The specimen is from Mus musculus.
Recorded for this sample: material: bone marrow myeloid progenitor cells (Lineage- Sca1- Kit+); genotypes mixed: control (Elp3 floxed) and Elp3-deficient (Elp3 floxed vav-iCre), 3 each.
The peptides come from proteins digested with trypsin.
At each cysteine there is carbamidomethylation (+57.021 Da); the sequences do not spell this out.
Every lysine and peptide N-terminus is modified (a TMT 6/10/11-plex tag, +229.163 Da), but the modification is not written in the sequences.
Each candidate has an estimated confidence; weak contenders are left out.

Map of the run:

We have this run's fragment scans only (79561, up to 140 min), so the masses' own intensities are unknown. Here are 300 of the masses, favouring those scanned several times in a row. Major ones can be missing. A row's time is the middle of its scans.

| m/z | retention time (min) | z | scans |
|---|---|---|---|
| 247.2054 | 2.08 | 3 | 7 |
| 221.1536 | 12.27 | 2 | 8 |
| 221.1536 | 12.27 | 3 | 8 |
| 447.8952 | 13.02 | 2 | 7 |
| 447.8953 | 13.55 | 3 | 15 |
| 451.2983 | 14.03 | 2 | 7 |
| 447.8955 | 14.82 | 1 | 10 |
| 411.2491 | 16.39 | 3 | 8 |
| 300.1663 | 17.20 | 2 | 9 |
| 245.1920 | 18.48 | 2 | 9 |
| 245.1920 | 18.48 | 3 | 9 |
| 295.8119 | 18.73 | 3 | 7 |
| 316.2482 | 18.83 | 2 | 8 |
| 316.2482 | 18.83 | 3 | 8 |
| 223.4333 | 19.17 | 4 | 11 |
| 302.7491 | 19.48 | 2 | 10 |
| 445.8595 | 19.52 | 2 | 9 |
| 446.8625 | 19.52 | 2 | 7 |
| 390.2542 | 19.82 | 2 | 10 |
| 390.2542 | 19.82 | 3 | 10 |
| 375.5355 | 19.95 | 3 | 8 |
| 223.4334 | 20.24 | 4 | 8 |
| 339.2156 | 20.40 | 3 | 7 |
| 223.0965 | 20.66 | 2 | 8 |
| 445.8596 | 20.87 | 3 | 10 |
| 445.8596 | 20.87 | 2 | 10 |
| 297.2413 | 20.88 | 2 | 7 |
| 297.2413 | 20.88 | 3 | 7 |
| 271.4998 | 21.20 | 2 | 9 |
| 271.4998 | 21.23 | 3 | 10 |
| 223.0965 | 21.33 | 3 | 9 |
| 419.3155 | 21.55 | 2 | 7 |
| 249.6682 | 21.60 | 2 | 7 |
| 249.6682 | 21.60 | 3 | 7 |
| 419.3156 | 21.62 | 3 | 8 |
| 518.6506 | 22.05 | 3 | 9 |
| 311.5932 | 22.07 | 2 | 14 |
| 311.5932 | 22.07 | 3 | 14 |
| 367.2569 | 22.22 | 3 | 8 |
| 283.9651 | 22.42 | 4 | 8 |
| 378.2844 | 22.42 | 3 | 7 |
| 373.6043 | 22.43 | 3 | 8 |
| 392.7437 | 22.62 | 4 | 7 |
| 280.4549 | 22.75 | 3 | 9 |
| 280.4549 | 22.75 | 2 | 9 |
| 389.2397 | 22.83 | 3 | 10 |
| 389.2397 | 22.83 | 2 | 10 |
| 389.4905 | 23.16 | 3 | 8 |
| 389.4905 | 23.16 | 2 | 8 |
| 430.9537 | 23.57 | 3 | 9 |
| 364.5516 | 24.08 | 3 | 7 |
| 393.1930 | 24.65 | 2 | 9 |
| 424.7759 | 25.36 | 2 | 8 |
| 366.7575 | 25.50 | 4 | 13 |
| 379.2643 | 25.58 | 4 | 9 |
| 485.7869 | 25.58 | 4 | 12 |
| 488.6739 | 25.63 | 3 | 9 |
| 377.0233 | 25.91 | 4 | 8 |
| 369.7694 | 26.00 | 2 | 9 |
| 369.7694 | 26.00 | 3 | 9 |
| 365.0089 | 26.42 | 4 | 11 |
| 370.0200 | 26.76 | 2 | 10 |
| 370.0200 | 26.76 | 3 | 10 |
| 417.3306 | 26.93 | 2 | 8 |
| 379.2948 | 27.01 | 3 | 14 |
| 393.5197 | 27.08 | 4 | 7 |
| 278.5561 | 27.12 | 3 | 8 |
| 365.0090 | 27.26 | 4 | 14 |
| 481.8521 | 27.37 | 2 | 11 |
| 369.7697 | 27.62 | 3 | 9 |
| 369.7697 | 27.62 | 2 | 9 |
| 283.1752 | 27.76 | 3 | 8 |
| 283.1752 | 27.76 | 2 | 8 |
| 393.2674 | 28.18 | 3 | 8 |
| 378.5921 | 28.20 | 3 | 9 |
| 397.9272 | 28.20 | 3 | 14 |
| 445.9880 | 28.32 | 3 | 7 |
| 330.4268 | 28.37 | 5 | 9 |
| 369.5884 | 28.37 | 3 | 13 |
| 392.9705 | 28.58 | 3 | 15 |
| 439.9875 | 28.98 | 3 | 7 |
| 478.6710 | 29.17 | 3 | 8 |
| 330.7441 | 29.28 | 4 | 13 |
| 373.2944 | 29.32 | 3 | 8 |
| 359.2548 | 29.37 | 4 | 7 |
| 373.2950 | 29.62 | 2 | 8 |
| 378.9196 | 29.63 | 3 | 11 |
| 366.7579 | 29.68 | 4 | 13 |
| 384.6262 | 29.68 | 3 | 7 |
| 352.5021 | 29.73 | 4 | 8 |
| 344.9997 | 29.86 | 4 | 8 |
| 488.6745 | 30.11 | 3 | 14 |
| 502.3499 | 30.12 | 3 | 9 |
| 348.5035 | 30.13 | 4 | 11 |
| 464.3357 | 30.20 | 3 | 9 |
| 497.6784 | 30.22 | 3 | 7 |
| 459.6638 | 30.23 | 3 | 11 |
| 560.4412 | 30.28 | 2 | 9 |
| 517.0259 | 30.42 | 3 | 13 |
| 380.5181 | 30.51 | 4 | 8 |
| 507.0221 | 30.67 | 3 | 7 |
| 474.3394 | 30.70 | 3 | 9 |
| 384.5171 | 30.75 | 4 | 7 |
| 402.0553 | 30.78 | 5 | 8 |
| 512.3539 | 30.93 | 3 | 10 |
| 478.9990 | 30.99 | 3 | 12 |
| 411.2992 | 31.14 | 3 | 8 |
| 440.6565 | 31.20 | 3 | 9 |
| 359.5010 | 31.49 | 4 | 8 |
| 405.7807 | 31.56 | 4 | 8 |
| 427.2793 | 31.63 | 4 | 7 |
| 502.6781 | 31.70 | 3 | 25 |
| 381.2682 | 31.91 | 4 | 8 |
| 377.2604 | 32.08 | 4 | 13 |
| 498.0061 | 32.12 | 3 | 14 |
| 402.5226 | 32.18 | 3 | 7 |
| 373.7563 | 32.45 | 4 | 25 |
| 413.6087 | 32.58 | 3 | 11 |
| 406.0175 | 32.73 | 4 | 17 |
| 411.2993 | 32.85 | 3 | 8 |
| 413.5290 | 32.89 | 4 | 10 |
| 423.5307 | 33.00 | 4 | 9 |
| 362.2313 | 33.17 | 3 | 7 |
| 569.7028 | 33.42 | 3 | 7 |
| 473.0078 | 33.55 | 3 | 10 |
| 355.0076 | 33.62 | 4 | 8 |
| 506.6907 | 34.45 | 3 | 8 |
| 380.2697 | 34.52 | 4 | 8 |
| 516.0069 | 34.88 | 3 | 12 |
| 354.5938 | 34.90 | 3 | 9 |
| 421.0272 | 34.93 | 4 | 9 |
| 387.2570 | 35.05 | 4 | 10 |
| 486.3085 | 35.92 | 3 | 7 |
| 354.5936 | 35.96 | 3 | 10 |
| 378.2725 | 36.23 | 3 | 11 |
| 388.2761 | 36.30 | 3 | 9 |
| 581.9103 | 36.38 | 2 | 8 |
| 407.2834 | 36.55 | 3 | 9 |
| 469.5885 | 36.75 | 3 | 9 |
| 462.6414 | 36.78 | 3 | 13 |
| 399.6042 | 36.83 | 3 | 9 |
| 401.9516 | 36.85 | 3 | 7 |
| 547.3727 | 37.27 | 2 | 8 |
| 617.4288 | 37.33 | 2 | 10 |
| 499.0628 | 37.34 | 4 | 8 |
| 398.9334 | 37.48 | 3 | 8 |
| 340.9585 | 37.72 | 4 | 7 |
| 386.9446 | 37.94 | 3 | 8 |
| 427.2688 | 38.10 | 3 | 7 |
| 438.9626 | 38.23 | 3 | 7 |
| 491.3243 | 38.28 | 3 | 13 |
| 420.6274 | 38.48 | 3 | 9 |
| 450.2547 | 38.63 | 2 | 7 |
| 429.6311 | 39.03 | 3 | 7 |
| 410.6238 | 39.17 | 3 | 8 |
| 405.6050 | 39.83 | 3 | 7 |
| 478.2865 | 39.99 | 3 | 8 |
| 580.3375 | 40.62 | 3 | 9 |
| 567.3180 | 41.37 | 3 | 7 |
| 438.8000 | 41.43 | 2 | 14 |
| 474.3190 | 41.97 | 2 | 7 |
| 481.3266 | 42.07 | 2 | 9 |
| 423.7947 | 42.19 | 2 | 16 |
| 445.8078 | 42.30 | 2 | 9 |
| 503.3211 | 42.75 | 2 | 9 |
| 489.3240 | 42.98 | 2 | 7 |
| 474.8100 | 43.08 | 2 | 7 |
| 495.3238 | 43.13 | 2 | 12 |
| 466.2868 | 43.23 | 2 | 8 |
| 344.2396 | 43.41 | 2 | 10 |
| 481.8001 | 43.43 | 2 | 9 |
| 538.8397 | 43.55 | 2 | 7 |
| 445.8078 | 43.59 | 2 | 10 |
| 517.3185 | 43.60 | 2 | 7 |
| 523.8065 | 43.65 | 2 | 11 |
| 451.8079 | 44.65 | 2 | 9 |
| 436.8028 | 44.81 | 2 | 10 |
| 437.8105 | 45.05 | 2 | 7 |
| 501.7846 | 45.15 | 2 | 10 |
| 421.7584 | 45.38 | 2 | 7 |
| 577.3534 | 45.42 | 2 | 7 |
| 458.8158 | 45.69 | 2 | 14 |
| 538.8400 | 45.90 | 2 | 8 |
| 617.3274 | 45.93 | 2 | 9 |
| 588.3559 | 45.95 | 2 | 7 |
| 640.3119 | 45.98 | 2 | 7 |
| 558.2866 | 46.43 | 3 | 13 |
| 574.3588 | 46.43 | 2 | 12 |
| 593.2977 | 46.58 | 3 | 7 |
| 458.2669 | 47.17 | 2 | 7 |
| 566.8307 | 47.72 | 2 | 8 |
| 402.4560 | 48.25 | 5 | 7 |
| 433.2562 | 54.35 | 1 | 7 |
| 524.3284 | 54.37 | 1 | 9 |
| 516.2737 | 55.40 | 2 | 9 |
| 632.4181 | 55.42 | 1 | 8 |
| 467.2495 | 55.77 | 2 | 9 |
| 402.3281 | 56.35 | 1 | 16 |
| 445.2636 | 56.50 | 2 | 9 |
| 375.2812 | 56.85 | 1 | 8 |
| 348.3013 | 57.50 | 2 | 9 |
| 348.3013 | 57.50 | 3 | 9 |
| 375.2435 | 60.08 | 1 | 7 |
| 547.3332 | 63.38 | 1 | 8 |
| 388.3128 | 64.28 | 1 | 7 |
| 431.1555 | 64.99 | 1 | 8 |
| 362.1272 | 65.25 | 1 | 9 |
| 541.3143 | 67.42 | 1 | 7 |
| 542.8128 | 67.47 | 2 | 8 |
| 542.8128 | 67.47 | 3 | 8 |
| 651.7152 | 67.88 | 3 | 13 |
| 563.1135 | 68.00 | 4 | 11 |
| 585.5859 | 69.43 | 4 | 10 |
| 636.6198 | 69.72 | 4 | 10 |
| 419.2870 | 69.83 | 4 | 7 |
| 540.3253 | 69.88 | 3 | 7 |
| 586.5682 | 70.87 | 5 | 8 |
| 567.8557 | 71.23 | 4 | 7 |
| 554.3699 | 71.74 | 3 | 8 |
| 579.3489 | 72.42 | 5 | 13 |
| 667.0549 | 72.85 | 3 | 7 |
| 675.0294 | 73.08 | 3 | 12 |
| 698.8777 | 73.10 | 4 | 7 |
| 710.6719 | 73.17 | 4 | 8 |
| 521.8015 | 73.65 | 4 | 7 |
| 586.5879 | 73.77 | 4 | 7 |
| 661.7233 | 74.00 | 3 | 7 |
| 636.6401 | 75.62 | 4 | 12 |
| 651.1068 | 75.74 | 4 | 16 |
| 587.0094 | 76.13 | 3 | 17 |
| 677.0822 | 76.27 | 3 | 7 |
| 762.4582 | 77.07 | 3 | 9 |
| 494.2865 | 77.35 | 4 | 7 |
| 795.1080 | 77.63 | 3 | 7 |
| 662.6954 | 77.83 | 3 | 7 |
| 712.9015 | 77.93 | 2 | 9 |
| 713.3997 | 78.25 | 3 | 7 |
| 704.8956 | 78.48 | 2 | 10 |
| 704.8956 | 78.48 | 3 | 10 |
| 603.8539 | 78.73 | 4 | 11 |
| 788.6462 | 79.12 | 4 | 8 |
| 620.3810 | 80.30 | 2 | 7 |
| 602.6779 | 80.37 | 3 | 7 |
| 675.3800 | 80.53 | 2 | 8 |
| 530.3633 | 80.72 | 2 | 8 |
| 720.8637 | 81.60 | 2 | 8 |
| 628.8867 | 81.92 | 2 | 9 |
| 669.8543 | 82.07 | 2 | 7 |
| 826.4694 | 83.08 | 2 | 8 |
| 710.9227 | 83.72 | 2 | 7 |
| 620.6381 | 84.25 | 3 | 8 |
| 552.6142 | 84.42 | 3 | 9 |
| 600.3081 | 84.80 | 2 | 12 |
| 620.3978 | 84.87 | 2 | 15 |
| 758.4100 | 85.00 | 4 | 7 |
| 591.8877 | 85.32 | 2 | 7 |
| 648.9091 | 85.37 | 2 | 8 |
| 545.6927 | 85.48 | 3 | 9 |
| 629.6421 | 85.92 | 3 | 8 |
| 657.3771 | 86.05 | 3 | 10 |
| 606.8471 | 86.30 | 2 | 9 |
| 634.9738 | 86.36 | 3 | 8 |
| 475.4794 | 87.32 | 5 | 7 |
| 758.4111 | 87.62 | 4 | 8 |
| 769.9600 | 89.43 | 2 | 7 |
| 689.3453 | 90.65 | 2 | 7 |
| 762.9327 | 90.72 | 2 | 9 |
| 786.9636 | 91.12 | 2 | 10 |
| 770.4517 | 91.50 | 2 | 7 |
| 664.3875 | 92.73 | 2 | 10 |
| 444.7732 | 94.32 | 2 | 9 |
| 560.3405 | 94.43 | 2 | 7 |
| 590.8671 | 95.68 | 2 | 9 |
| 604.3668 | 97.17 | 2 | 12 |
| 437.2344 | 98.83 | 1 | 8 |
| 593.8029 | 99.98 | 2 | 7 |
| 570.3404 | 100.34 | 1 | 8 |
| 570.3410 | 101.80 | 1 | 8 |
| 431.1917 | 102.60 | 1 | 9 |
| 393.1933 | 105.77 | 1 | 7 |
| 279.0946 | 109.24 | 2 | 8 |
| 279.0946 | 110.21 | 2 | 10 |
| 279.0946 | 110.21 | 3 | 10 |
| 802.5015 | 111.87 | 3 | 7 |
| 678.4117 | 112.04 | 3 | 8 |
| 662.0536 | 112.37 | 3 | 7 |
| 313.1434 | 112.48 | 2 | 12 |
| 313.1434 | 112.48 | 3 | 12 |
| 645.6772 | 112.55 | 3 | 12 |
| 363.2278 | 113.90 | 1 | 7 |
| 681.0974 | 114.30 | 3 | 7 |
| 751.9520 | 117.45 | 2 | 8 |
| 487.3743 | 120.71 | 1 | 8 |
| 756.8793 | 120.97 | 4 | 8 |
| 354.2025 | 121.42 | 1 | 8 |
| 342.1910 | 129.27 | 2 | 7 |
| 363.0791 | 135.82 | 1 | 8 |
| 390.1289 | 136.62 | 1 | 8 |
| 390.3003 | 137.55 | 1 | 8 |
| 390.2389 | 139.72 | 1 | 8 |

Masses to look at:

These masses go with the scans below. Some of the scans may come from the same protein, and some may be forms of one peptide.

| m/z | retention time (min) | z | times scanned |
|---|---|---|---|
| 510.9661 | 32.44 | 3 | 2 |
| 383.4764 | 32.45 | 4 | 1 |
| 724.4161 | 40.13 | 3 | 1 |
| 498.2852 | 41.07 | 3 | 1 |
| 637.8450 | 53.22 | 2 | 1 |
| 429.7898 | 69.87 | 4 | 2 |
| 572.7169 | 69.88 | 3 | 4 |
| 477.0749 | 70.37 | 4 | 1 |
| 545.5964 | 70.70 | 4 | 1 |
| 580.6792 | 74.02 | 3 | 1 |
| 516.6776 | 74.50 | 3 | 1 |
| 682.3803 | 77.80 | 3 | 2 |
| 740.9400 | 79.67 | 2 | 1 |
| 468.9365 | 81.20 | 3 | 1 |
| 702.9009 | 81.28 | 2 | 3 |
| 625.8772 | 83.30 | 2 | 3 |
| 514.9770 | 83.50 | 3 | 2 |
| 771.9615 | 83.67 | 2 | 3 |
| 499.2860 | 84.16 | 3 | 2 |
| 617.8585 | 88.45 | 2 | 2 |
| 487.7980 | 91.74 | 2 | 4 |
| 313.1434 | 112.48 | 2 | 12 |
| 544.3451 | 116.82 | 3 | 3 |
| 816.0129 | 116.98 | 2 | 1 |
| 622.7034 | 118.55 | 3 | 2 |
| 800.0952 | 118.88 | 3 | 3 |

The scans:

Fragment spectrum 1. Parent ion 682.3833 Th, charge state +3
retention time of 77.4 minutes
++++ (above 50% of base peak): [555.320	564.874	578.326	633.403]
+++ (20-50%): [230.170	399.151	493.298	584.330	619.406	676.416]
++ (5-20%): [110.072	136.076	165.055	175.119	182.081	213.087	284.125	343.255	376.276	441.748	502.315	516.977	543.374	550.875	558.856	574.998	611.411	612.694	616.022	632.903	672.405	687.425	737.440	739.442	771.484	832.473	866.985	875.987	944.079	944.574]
Proposed sequence: ILSVEKHPDADSLY, probability 99%
From: Tyrosine--tRNA ligase, cytoplasmic (Yars1, Q91WQ3)
Peak annotations: 182.081 (y1); 343.255 (b1); 543.374 (b3); 771.484 (b5); 564.874 (b6++); 633.403 (b7++); 739.442 (b9++); 832.473 (b11++); 875.987 (b12++); 866.985 (b12-H2O++); 284.125 (internal PDA); 399.151 (internal PDAD); 110.072 (immonium H); 136.076 (immonium Y); 230.170 (intact tag)

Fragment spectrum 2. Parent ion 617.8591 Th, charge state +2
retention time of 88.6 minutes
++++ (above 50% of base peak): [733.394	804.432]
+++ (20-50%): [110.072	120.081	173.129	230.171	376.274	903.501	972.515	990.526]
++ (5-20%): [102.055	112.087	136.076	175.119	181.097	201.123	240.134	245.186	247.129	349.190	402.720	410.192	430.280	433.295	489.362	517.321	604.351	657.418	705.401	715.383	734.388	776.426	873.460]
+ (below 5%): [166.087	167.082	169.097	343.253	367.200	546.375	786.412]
Proposed sequence: TVSSEAVSLL, probability 99%
From: RNA cytidine acetyltransferase (Nat10, Q8K224)
Peak annotations: 245.186 (y2); 517.321 (b3); 604.351 (b4); 733.394 (b5); 804.432 (b6); 903.501 (b7); 990.526 (b8); 715.383 (b5-H2O); 972.515 (b8-H2O); 705.401 (a5); 173.129 (internal SL-CO); 201.123 (internal SL); 102.055 (immonium E); 230.171 (intact tag)

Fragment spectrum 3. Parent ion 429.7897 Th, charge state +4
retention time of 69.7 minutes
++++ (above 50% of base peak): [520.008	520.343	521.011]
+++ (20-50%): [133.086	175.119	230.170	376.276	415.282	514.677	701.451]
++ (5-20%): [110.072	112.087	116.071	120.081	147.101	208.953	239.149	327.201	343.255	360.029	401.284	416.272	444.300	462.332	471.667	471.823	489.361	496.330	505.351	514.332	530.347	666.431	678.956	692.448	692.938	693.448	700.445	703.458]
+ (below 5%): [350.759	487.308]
Proposed sequence: LKEILKER, probability 98%
From: Tyrosine--tRNA ligase, cytoplasmic (Yars1, Q91WQ3)
Peak annotations: 175.119 (y1); 444.300 (y5++); 343.255 (b1); 350.759 (b2++); 415.282 (b3++); 471.823 (b4++); 471.667 (b6+++); 514.677 (b7+++); 112.087 (immonium R-NH3); 230.170 (intact tag)

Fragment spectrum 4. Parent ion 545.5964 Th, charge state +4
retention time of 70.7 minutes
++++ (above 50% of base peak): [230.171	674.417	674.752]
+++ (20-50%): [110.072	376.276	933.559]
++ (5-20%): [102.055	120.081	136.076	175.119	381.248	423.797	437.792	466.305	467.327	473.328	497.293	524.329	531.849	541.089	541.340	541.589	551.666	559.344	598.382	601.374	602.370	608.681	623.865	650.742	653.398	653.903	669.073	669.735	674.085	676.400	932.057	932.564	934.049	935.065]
Proposed sequence: KSSLGWESLKK, probability 99%
From: Bifunctional polynucleotide phosphatase/kinase (Pnkp, Q9JLV6)
Peak annotations: 376.276 (y1); 467.327 (y4++); 531.849 (y5++); 653.398 (y7++); 381.248 (b3++); 437.792 (b4++); 466.305 (b5++); 559.344 (b6++); 623.865 (b7++); 541.089 (p-H2O++++); 541.340 (p-NH3++++); 102.055 (immonium E); 230.171 (intact tag); 541.589 (p-NH3++++ isotope); 653.903 (y7++ isotope)

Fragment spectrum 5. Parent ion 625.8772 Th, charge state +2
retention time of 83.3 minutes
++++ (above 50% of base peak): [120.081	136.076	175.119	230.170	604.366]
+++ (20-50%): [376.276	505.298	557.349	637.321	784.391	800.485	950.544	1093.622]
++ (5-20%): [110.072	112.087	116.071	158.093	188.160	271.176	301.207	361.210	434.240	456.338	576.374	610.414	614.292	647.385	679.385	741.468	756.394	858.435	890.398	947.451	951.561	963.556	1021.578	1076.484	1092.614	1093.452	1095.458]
Proposed sequence: AGFVPVYLR, probability 99%
From: RNA cytidine acetyltransferase (Nat10, Q8K224)
Peak annotations: 175.119 (y1); 647.385 (y5); 950.544 (y8); 301.207 (b1); 505.298 (b3); 604.366 (b4); 800.485 (b6); 963.556 (b7); 158.093 (y1-NH3); 271.176 (y2-NH3); 434.240 (y3-NH3); 576.374 (a4); 112.087 (immonium R-NH3); 120.081 (immonium F); 136.076 (immonium Y); 230.170 (intact tag)
Probably co-isolated: MFEFYER [z=2] - 614.292 (y4); 637.321 (b3); 784.391 (b4); 947.451 (b5)

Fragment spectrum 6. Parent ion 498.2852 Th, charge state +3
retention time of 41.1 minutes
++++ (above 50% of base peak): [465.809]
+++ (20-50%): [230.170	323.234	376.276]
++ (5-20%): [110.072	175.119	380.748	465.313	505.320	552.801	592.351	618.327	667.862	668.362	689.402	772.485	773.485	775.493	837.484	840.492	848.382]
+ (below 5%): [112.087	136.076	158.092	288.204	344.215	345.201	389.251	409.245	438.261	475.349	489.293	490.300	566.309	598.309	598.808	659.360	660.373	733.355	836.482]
Proposed sequence: SVSDN[+0.9840]DIRK, probability 95%
From: Transitional endoplasmic reticulum ATPase (Vcp, Q01853)
Peak annotations: 376.276 (y1); 323.234 (y3++); 380.748 (y4++); 438.261 (y5++); 618.327 (b4); 733.355 (b5); 848.382 (b6); 112.087 (immonium R-NH3); 230.170 (intact tag)

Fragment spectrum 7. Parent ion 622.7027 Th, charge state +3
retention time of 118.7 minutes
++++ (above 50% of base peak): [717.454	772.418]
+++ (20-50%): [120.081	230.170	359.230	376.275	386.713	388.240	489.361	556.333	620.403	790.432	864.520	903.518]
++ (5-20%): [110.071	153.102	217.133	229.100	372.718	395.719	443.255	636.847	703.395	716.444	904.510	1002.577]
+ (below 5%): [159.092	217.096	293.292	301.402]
Proposed sequence: SAPAFSLVFPMLK, probability 99%
From: Stalled ribosome sensor GCN1 (Gcn1, E9PVA8)
Peak annotations: 376.275 (y1); 489.361 (y2); 620.403 (y3); 717.454 (y4); 359.230 (y4++); 864.520 (y5); 388.240 (b2); 556.333 (b4); 703.395 (b5); 790.432 (b6); 903.518 (b7); 1002.577 (b8); 772.418 (b6-H2O); 229.100 (internal PM); 120.081 (immonium F); 230.170 (intact tag)

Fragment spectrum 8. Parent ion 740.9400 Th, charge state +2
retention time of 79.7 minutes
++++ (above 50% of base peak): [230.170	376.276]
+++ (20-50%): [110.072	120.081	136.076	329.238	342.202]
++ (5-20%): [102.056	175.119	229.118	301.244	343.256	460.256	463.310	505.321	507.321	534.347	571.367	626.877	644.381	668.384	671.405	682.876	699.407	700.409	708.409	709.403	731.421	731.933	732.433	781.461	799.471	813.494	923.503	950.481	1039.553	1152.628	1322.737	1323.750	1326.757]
Proposed sequence: VIEEIYEK, probability 99%
From: RNA helicase aquarius (Aqr, Q8CFQ3)
Peak annotations: 376.276 (y1); 505.321 (y2); 668.384 (y3); 781.461 (y4); 1039.553 (y6); 1152.628 (y7); 329.238 (b1); 571.367 (b3); 700.409 (b4); 813.494 (b5); 301.244 (a1); 731.933 (p-H2O++); 102.056 (immonium E); 136.076 (immonium Y); 230.170 (intact tag); 732.433 (p-H2O++ isotope)

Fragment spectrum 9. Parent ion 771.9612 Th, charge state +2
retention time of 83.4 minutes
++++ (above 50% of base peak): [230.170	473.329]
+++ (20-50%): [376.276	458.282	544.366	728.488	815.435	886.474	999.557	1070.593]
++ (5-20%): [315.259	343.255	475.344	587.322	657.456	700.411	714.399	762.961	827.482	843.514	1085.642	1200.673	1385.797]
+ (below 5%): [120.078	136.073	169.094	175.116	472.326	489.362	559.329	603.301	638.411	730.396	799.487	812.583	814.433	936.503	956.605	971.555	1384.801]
Proposed sequence: IDELDAIAPK, probability 99%
From: Transitional endoplasmic reticulum ATPase (Vcp, Q01853)
Peak annotations: 376.276 (y1); 473.329 (y2); 544.366 (y3); 657.456 (y4); 728.488 (y5); 843.514 (y6); 956.605 (y7); 1085.642 (y8); 1200.673 (y9); 343.255 (b1); 458.282 (b2); 587.322 (b3); 700.411 (b4); 815.435 (b5); 886.474 (b6); 999.557 (b7); 1070.593 (b8); 315.259 (a1); 559.329 (a3); 762.961 (p-H2O++); 230.170 (intact tag)

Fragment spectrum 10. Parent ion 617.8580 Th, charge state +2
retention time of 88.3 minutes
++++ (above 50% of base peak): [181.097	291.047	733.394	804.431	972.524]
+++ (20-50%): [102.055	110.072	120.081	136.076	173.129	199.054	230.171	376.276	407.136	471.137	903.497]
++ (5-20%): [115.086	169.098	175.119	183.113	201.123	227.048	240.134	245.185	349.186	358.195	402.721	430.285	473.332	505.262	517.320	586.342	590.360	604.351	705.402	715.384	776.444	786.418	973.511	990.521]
Same precursor as scan 2 and at about the same time. The peaks in common include scan 2's b3, b4, b5, b6, b7, b8 and y2.
Proposed sequence: TVSSEAVSLL, probability 99%
From: RNA cytidine acetyltransferase (Nat10, Q8K224)
Peak annotations: 245.185 (y2); 430.285 (b2); 517.320 (b3); 604.351 (b4); 733.394 (b5); 804.431 (b6); 903.497 (b7); 990.521 (b8); 586.342 (b4-H2O); 715.384 (b5-H2O); 786.418 (b6-H2O); 972.524 (b8-H2O); 705.402 (a5); 102.055 (immonium E); 230.171 (intact tag)

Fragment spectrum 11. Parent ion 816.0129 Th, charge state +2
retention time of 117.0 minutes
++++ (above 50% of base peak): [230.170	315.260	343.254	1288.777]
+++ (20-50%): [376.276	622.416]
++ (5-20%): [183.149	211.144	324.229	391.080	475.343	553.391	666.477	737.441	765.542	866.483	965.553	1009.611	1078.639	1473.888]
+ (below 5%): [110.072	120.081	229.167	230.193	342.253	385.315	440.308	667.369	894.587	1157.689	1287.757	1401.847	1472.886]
Proposed sequence: LPLIVEDFVK, probability 99%
From: Glutamine amidotransferase-like class 1 domain-containing protein 1 (Gatd1, Q8BFQ8)
Peak annotations: 376.276 (y1); 475.343 (y2); 622.416 (y3); 737.441 (y4); 866.483 (y5); 965.553 (y6); 1078.639 (y7); 1288.777 (y9); 343.254 (b1); 440.308 (b2); 553.391 (b3); 666.477 (b4); 765.542 (b5); 894.587 (b6); 1009.611 (b7); 315.260 (a1); 183.149 (internal PL-CO); 211.144 (internal PL); 324.229 (internal PLI); 667.369 (internal PLIVED); 120.081 (immonium F); 230.170 (intact tag)

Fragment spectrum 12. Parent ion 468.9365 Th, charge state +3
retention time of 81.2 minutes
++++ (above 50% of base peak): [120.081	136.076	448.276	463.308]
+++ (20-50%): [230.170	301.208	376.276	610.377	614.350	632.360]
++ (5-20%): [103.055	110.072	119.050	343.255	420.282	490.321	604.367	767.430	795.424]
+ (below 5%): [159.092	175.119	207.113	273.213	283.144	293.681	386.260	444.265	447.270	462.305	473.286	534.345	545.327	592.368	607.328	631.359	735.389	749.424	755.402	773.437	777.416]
Proposed sequence: AFPSYFSK, probability 99%
From: Cytochrome b-c1 complex subunit 8 (Uqcrq, Q9CQ69)
Peak annotations: 376.276 (y1); 463.308 (y2); 610.377 (y3); 773.437 (y4); 301.208 (b1); 448.276 (b2); 545.327 (b3); 632.360 (b4); 795.424 (b5); 592.368 (y3-H2O); 614.350 (b4-H2O); 777.416 (b5-H2O); 273.213 (a1); 420.282 (a2); 604.367 (a4); 767.430 (a5); 120.081 (immonium F); 136.076 (immonium Y); 230.170 (intact tag)

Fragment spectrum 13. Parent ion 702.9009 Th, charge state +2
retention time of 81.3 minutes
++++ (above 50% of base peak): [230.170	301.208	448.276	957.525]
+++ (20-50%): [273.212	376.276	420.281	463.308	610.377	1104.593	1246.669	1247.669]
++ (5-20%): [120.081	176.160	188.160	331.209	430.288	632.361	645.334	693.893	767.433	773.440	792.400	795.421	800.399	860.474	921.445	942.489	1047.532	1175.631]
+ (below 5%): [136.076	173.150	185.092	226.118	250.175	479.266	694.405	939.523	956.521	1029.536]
Same neutral mass as scan 12, in a different charge state and at about the same time. The peaks in common include scan 12's b1, b2, b4, b5, y1, y2, y3 and y4.
Proposed sequence: AFPSYFSK, probability 99%
From: Cytochrome b-c1 complex subunit 8 (Uqcrq, Q9CQ69)
Peak annotations: 376.276 (y1); 463.308 (y2); 610.377 (y3); 773.440 (y4); 860.474 (y5); 957.525 (y6); 479.266 (y6++); 1104.593 (y7); 301.208 (b1); 448.276 (b2); 632.361 (b4); 795.421 (b5); 942.489 (b6); 939.523 (y6-H2O); 273.212 (a1); 420.281 (a2); 767.433 (a5); 693.893 (p-H2O++); 185.092 (internal PS); 120.081 (immonium F); 136.076 (immonium Y); 230.170 (intact tag)
Probably co-isolated: LSPPYSSPQEFAQDVGR [z=3] - 331.209 (y3); 430.288 (b2); 645.334 (y6); 792.400 (y7); 921.445 (y8)

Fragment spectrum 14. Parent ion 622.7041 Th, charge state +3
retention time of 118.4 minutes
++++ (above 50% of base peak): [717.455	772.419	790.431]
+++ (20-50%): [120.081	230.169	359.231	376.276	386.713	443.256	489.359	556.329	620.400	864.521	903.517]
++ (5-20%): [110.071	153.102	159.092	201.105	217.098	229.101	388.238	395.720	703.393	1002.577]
Same precursor as scan 7 and at about the same time. Recurring here: scan 7's b7, b8, y1, y2, y3, y4, y4++ and y5.
Proposed sequence: SAPAFSLVFPMLK, probability 99%
From: Stalled ribosome sensor GCN1 (Gcn1, E9PVA8)
Peak annotations: 376.276 (y1); 489.359 (y2); 620.400 (y3); 717.455 (y4); 359.231 (y4++); 864.521 (y5); 388.238 (b2); 556.329 (b4); 703.393 (b5); 790.431 (b6); 903.517 (b7); 1002.577 (b8); 772.419 (b6-H2O); 201.105 (internal PM-CO); 229.101 (internal PM); 120.081 (immonium F); 230.169 (intact tag)

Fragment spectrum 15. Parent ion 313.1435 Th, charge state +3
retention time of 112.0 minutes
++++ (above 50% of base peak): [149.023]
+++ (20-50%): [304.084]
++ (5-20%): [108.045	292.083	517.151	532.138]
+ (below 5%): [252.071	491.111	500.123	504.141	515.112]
Proposed sequence: no peptide assigned

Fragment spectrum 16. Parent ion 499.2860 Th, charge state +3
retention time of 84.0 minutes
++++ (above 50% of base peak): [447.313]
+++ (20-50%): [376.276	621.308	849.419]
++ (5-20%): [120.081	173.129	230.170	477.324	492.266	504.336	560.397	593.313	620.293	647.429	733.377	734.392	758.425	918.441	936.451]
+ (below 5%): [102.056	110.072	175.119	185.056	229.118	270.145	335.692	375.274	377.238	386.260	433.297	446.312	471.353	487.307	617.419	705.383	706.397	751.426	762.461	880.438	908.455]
Proposed sequence: FDELDSIAK, probability 99%
From: Transitional endoplasmic reticulum ATPase (Vcp, Q01853)
Peak annotations: 376.276 (y1); 447.313 (y2); 560.397 (y3); 647.429 (y4); 762.461 (y5); 377.238 (b1); 492.266 (b2); 621.308 (b3); 734.392 (b4); 849.419 (b5); 936.451 (b6); 918.441 (b6-H2O); 593.313 (a3); 706.397 (a4); 908.455 (a6); 229.118 (internal LD); 102.056 (immonium E); 120.081 (immonium F); 230.170 (intact tag)

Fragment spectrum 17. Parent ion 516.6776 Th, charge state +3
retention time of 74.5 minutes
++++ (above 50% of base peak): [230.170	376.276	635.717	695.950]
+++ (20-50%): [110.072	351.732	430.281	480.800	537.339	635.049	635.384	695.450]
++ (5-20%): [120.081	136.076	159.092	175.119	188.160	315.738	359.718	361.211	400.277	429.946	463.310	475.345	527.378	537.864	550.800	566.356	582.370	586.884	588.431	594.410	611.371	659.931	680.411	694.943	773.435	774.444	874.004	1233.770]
Proposed sequence: MLKEIVK, probability 98%
From: Probable ATP-dependent RNA helicase DDX27 (Ddx27, Q921N6)
Peak annotations: 376.276 (y1); 475.345 (y2); 588.431 (y3); 537.864 (y5++); 594.410 (y6++); 361.211 (b1); 480.800 (b4++); 537.339 (b5++); 586.884 (b6++); 230.170 (intact tag)

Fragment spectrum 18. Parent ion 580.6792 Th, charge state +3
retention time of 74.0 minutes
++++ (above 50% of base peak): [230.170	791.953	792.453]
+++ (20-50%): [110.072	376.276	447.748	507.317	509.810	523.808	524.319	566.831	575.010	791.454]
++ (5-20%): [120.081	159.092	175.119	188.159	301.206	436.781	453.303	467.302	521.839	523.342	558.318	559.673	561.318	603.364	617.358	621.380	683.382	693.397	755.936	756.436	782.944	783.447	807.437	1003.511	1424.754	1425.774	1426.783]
Proposed sequence: AKFQNWMK, probability 99%
From: Cell growth-regulating nucleolar protein (Lyar, Q08288)
Peak annotations: 376.276 (y1); 507.317 (y2); 693.397 (y3); 807.437 (y4); 301.206 (b1); 467.302 (b4++); 524.319 (b5++); 617.358 (b6++); 575.010 (p-NH3+++); 120.081 (immonium F); 159.092 (immonium W); 230.170 (intact tag)

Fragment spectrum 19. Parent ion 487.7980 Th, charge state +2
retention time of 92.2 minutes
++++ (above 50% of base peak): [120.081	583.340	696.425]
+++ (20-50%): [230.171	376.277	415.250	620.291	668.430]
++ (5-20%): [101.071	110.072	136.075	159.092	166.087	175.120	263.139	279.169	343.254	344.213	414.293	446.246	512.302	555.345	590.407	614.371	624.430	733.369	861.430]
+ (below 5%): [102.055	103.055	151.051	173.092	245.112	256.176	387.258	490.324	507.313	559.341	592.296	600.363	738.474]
Proposed sequence: NAPAIIF, probability 98%
From: Transitional endoplasmic reticulum ATPase (Vcp, Q01853) (or a close relative)
Peak annotations: 166.087 (y1); 279.169 (y2); 344.213 (b1); 415.250 (b2); 512.302 (b3); 583.340 (b4); 696.425 (b5); 387.258 (a2); 555.345 (a4); 668.430 (a5); 120.081 (immonium F); 230.171 (intact tag)

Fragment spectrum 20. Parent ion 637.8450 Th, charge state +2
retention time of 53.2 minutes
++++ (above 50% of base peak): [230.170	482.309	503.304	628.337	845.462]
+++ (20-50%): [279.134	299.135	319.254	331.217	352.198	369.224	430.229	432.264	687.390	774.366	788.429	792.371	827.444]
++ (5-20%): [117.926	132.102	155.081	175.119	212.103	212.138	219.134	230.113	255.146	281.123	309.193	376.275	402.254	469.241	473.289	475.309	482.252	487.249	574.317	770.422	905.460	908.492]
Proposed sequence: TTAPSTGPGGSL, probability 99%
From: Mediator of RNA polymerase II transcription subunit 29 (Med29, Q9DB91)
Peak annotations: 132.102 (y1); 219.134 (y2); 430.229 (y5); 487.249 (y6); 331.217 (b1); 432.264 (b2); 503.304 (b3); 687.390 (b5); 788.429 (b6); 845.462 (b7); 469.241 (y6-H2O); 770.422 (b6-H2O); 827.444 (b7-H2O); 475.309 (a3); 212.103 (internal GPG); 299.135 (internal PGGS); 230.170 (intact tag)

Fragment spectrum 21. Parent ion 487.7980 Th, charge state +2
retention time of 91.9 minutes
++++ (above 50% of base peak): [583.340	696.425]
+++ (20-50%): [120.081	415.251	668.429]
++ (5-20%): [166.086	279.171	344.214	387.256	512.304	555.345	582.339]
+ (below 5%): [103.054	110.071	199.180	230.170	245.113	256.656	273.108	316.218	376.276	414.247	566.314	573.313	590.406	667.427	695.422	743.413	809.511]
Same precursor as scan 19 and at about the same time. Recurring here: that scan's b1, b2, b3, b4, b5, y1 and y2.
Proposed sequence: NAPAIIF, probability 99%
From: Transitional endoplasmic reticulum ATPase (Vcp, Q01853) (or a close relative)
Peak annotations: 166.086 (y1); 279.171 (y2); 344.214 (b1); 415.251 (b2); 512.304 (b3); 583.340 (b4); 696.425 (b5); 809.511 (b6); 566.314 (b4-NH3); 316.218 (a1); 387.256 (a2); 555.345 (a4); 668.429 (a5); 120.081 (immonium F); 230.170 (intact tag)

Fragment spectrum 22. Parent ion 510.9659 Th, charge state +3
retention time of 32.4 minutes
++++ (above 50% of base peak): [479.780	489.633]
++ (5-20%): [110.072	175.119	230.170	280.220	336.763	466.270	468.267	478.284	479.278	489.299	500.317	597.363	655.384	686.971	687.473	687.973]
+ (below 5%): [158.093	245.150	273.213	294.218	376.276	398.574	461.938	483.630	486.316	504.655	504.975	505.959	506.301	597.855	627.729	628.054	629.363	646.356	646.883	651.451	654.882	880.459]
Proposed sequence: KLM[+15.9949]SEHGVR, probability 90%
From: Succinate--CoA ligase [GDP-forming] subunit beta, mitochondrial (Suclg2, Q9Z2I8)
Peak annotations: 175.119 (y1); 468.267 (y4); 294.218 (b1++); 629.363 (b7++); 158.093 (y1-NH3); 880.459 (y8-CH4SO); 489.633 (p-CH4SO+++); 110.072 (immonium H); 230.170 (intact tag)

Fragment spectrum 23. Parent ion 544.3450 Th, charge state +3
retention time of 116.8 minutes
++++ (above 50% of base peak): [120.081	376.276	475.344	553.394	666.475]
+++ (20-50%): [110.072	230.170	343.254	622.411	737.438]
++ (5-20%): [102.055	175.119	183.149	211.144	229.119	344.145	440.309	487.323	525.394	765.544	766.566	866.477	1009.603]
Same neutral mass as scan 11, at another charge and at about the same time. Shared peaks include that scan's b4, b5, b7, y1, y2, y3, y4 and y5.
Proposed sequence: LPLIVEDFVK, probability 99%
From: Glutamine amidotransferase-like class 1 domain-containing protein 1 (Gatd1, Q8BFQ8)
Peak annotations: 376.276 (y1); 475.344 (y2); 622.411 (y3); 737.438 (y4); 866.477 (y5); 343.254 (b1); 440.309 (b2); 553.394 (b3); 666.475 (b4); 765.544 (b5); 1009.603 (b7); 525.394 (a3); 183.149 (internal PL-CO); 211.144 (internal PL); 229.119 (internal VE); 344.145 (internal VED); 102.055 (immonium E); 120.081 (immonium F); 230.170 (intact tag)

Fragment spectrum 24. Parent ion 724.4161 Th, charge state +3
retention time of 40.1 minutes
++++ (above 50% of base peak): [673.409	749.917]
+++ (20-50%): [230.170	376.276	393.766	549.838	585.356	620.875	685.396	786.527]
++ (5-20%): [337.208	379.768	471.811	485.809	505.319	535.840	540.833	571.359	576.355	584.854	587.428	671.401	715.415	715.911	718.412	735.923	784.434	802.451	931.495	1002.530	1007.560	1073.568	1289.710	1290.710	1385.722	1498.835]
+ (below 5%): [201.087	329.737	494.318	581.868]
Proposed sequence: KAQPSQAAEEPAEK, probability 99%
From: Proteasome subunit alpha type-1 (Psma1, Q9R1P4)
Peak annotations: 376.276 (y1); 505.319 (y2); 576.355 (y3); 673.409 (y4); 337.208 (y4++); 802.451 (y5); 931.495 (y6); 1002.530 (y7); 1073.568 (y8); 1385.722 (y11); 587.428 (b1); 329.737 (b2++); 786.527 (b3); 393.766 (b3++); 485.809 (b5++); 549.838 (b6++); 585.356 (b7++); 620.875 (b8++); 685.396 (b9++); 1498.835 (b10); 749.917 (b10++); 784.434 (y5-H2O); 540.833 (b6-H2O++); 718.412 (p-H2O+++); 201.087 (internal AE); 230.170 (intact tag)

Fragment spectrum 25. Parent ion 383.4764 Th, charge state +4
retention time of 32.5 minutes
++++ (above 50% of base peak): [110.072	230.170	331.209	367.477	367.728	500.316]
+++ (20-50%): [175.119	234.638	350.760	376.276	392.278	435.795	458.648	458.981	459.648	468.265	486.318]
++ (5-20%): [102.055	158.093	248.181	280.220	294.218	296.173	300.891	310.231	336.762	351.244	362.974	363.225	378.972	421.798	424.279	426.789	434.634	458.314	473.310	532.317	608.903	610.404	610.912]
The same neutral mass as scan 22, in a different charge state and at about the same time. Recurring here: that scan's b1++, y1 and y4.
Proposed sequence: KLM[+15.9949]SEHGVR, probability 99%
From: Succinate--CoA ligase [GDP-forming] subunit beta, mitochondrial (Suclg2, Q9Z2I8)
Peak annotations: 175.119 (y1); 331.209 (y3); 468.265 (y4); 234.638 (y4++); 294.218 (b1++); 350.760 (b2++); 424.279 (b3++); 532.317 (b5++); 158.093 (y1-NH3); 367.477 (p-CH4SO++++); 378.972 (p-H2O++++); 102.055 (immonium E); 110.072 (immonium H); 230.170 (intact tag); 367.728 (p-CH4SO++++ isotope)

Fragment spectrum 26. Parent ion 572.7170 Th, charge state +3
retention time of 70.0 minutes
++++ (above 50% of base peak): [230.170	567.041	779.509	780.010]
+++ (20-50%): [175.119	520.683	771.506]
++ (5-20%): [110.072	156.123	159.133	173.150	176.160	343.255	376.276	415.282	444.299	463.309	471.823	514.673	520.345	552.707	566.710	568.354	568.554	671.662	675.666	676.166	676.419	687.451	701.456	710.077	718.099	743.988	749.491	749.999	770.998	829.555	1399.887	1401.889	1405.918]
The same neutral mass as scan 3, at another charge and at about the same time. Shared peaks include that scan's b1, b3++, b4++, y1 and y5++.
Proposed sequence: LKEILKER, probability 95%
From: Tyrosine--tRNA ligase, cytoplasmic (Yars1, Q91WQ3)
Peak annotations: 175.119 (y1); 444.299 (y5++); 687.451 (y7++); 343.255 (b1); 829.555 (b3); 415.282 (b3++); 471.823 (b4++); 463.309 (b4-NH3++); 566.710 (p-H2O+++); 567.041 (p-NH3+++); 230.170 (intact tag)

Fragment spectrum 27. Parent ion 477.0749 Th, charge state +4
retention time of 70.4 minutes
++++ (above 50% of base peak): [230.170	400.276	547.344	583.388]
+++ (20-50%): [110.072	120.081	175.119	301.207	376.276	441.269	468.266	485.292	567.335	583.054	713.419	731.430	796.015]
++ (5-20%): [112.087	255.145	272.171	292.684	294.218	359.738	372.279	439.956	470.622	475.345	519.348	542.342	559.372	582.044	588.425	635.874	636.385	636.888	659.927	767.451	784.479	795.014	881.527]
Against scan 17, this peptide measures about 357.26 Da heavier. The peaks in common include scan 17's y1, y2 and y3.
Proposed sequence: KMLKEIVK, probability 90%
From: Probable ATP-dependent RNA helicase DDX27 (Ddx27, Q921N6)
Peak annotations: 376.276 (y1); 475.345 (y2); 588.425 (y3); 659.927 (y7++); 294.218 (b1++); 359.738 (b2++); 439.956 (b5+++); 230.170 (intact tag)

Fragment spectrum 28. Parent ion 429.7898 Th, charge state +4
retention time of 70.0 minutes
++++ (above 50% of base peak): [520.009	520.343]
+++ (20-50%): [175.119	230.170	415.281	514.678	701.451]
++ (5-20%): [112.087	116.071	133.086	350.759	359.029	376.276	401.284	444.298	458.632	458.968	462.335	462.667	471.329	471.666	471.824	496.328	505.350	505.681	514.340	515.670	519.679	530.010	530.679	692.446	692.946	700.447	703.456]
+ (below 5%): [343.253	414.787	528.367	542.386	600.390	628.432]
Same precursor as scan 3 and at about the same time. Shared peaks include that scan's b1, b2++, b3++, b4++, b6+++, b7+++, y1 and y5++.
Proposed sequence: LKEILKER, probability 99%
From: Tyrosine--tRNA ligase, cytoplasmic (Yars1, Q91WQ3)
Peak annotations: 175.119 (y1); 444.298 (y5++); 458.632 (y7+++); 343.253 (b1); 350.759 (b2++); 415.281 (b3++); 471.824 (b4++); 528.367 (b5++); 471.666 (b6+++); 514.678 (b7+++); 600.390 (internal KEI); 112.087 (immonium R-NH3); 230.170 (intact tag); 458.968 (y7+++ isotope)

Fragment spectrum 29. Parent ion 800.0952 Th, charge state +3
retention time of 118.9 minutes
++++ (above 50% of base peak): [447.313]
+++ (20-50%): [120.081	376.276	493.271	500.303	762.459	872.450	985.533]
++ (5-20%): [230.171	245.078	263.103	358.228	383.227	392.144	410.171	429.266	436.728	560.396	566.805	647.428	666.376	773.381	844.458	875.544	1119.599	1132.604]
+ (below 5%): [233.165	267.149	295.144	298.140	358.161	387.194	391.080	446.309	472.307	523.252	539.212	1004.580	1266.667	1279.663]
Compared with scan 16, this peptide measures about 902.43 Da heavier. Recurring here: scan 16's y1, y2, y3, y4 and y5. Shifted by that mass: scan 16's b1 to 1279.663 (b9 here).
Proposed sequence: QAAP[+15.9949]CVLFFDELDSIAK, probability 90%
From: Transitional endoplasmic reticulum ATPase (Vcp, Q01853)
Peak annotations: 376.276 (y1); 447.313 (y2); 560.396 (y3); 647.428 (y4); 762.459 (y5); 875.544 (y6); 1004.580 (y7); 1119.599 (y8); 1266.667 (y9); 358.228 (b1); 429.266 (b2); 500.303 (b3); 773.381 (b5); 872.450 (b6); 985.533 (b7); 1132.604 (b8); 1279.663 (b9); 472.307 (a3); 844.458 (a6); 245.078 (internal DE); 263.103 (internal FD); 267.149 (internal FF-CO); 295.144 (internal FF); 358.161 (internal DEL); 392.144 (internal FDE); 410.171 (internal FFD); 523.252 (internal LFFD); 539.212 (internal FFDE); 120.081 (immonium F); 230.171 (intact tag)

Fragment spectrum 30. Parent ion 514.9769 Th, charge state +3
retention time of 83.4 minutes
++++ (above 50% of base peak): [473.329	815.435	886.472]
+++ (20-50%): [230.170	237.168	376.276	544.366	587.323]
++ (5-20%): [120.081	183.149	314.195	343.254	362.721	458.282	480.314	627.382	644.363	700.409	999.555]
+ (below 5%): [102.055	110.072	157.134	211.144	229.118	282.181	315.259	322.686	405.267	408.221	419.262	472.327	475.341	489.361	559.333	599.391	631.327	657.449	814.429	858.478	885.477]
Same neutral mass as scan 9, in a different charge state and at about the same time. Shared peaks include scan 9's b4, b5, b6, b7, y1, y2, y3 and y4.
Proposed sequence: IDELDAIAPK, probability 99%
From: Transitional endoplasmic reticulum ATPase (Vcp, Q01853)
Peak annotations: 376.276 (y1); 473.329 (y2); 237.168 (y2++); 544.366 (y3); 657.449 (y4); 343.254 (b1); 458.282 (b2); 587.323 (b3); 700.409 (b4); 815.435 (b5); 886.472 (b6); 999.555 (b7); 315.259 (a1); 559.333 (a3); 858.478 (a6); 229.118 (internal LD); 282.181 (internal IAP); 102.055 (immonium E); 230.170 (intact tag)

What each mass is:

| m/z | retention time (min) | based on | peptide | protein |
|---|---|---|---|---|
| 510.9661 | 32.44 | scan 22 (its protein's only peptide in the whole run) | KLM[+15.9949]SEHGVR | Suclg2 (rests on one peptide) |
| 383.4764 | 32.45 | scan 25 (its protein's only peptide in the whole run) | KLM[+15.9949]SEHGVR | Suclg2 (rests on one peptide) |
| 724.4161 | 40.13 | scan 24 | KAQPSQAAEEPAEK | Psma1 |
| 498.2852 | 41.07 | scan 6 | SVSDN[+0.9840]DIRK | Vcp |
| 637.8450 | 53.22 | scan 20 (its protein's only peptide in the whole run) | TTAPSTGPGGSL | Med29 (rests on one peptide) |
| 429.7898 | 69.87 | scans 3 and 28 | LKEILKER | Yars1 |
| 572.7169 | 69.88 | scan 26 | LKEILKER | Yars1 |
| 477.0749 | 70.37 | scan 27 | KMLKEIVK | Ddx27 |
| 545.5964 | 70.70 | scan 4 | KSSLGWESLKK | Pnkp |
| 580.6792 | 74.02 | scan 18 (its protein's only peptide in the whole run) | AKFQNWMK | Lyar (rests on one peptide) |
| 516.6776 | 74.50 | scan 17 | MLKEIVK | Ddx27 |
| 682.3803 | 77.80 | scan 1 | ILSVEKHPDADSLY | Yars1 |
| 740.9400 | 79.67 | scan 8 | VIEEIYEK | Aqr |
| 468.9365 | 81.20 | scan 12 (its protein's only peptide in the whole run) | AFPSYFSK | Uqcrq (rests on one peptide) |
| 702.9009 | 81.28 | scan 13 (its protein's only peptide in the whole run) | AFPSYFSK | Uqcrq (rests on one peptide) |
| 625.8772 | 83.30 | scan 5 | AGFVPVYLR | Nat10 |
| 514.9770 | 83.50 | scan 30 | IDELDAIAPK | Vcp |
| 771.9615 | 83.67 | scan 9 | IDELDAIAPK | Vcp |
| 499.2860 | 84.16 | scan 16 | FDELDSIAK | Vcp |
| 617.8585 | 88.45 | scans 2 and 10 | TVSSEAVSLL | Nat10 |
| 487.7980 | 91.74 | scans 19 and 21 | NAPAIIF | Vcp (or a close relative) |
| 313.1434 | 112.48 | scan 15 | unassigned | - |
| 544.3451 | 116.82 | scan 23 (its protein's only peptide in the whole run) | LPLIVEDFVK | Gatd1 (rests on one peptide) |
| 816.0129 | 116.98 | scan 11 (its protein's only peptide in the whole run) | LPLIVEDFVK | Gatd1 (rests on one peptide) |
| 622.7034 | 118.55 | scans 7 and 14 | SAPAFSLVFPMLK | Gcn1 |
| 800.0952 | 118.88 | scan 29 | QAAP[+15.9949]CVLFFDELDSIAK | Vcp |

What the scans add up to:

- Scans 1, 3, 26 and 28: 2 peptides of Tyrosine--tRNA ligase, cytoplasmic (Yars1, Q91WQ3). These scans cover residues 27-34 and 375-388 of its 528 residues.
- Scans 2, 5 and 10: 2 peptides of RNA cytidine acetyltransferase (Nat10, Q8K224). These scans cover residues 672-681 and 726-734 of its 1024 residues.
- Scans 6, 9, 16, 19, 21, 29 and 30: 5 peptides of Transitional endoplasmic reticulum ATPase (Vcp, Q01853). These scans cover residues 296-312, 568-584 and 746-754 of its 806 residues. 1 of the peptides could also come from a close relative.
- Scans 17 and 27: 2 peptides of Probable ATP-dependent RNA helicase DDX27 (Ddx27, Q921N6). These scans cover residues 539-546 of its 760 residues.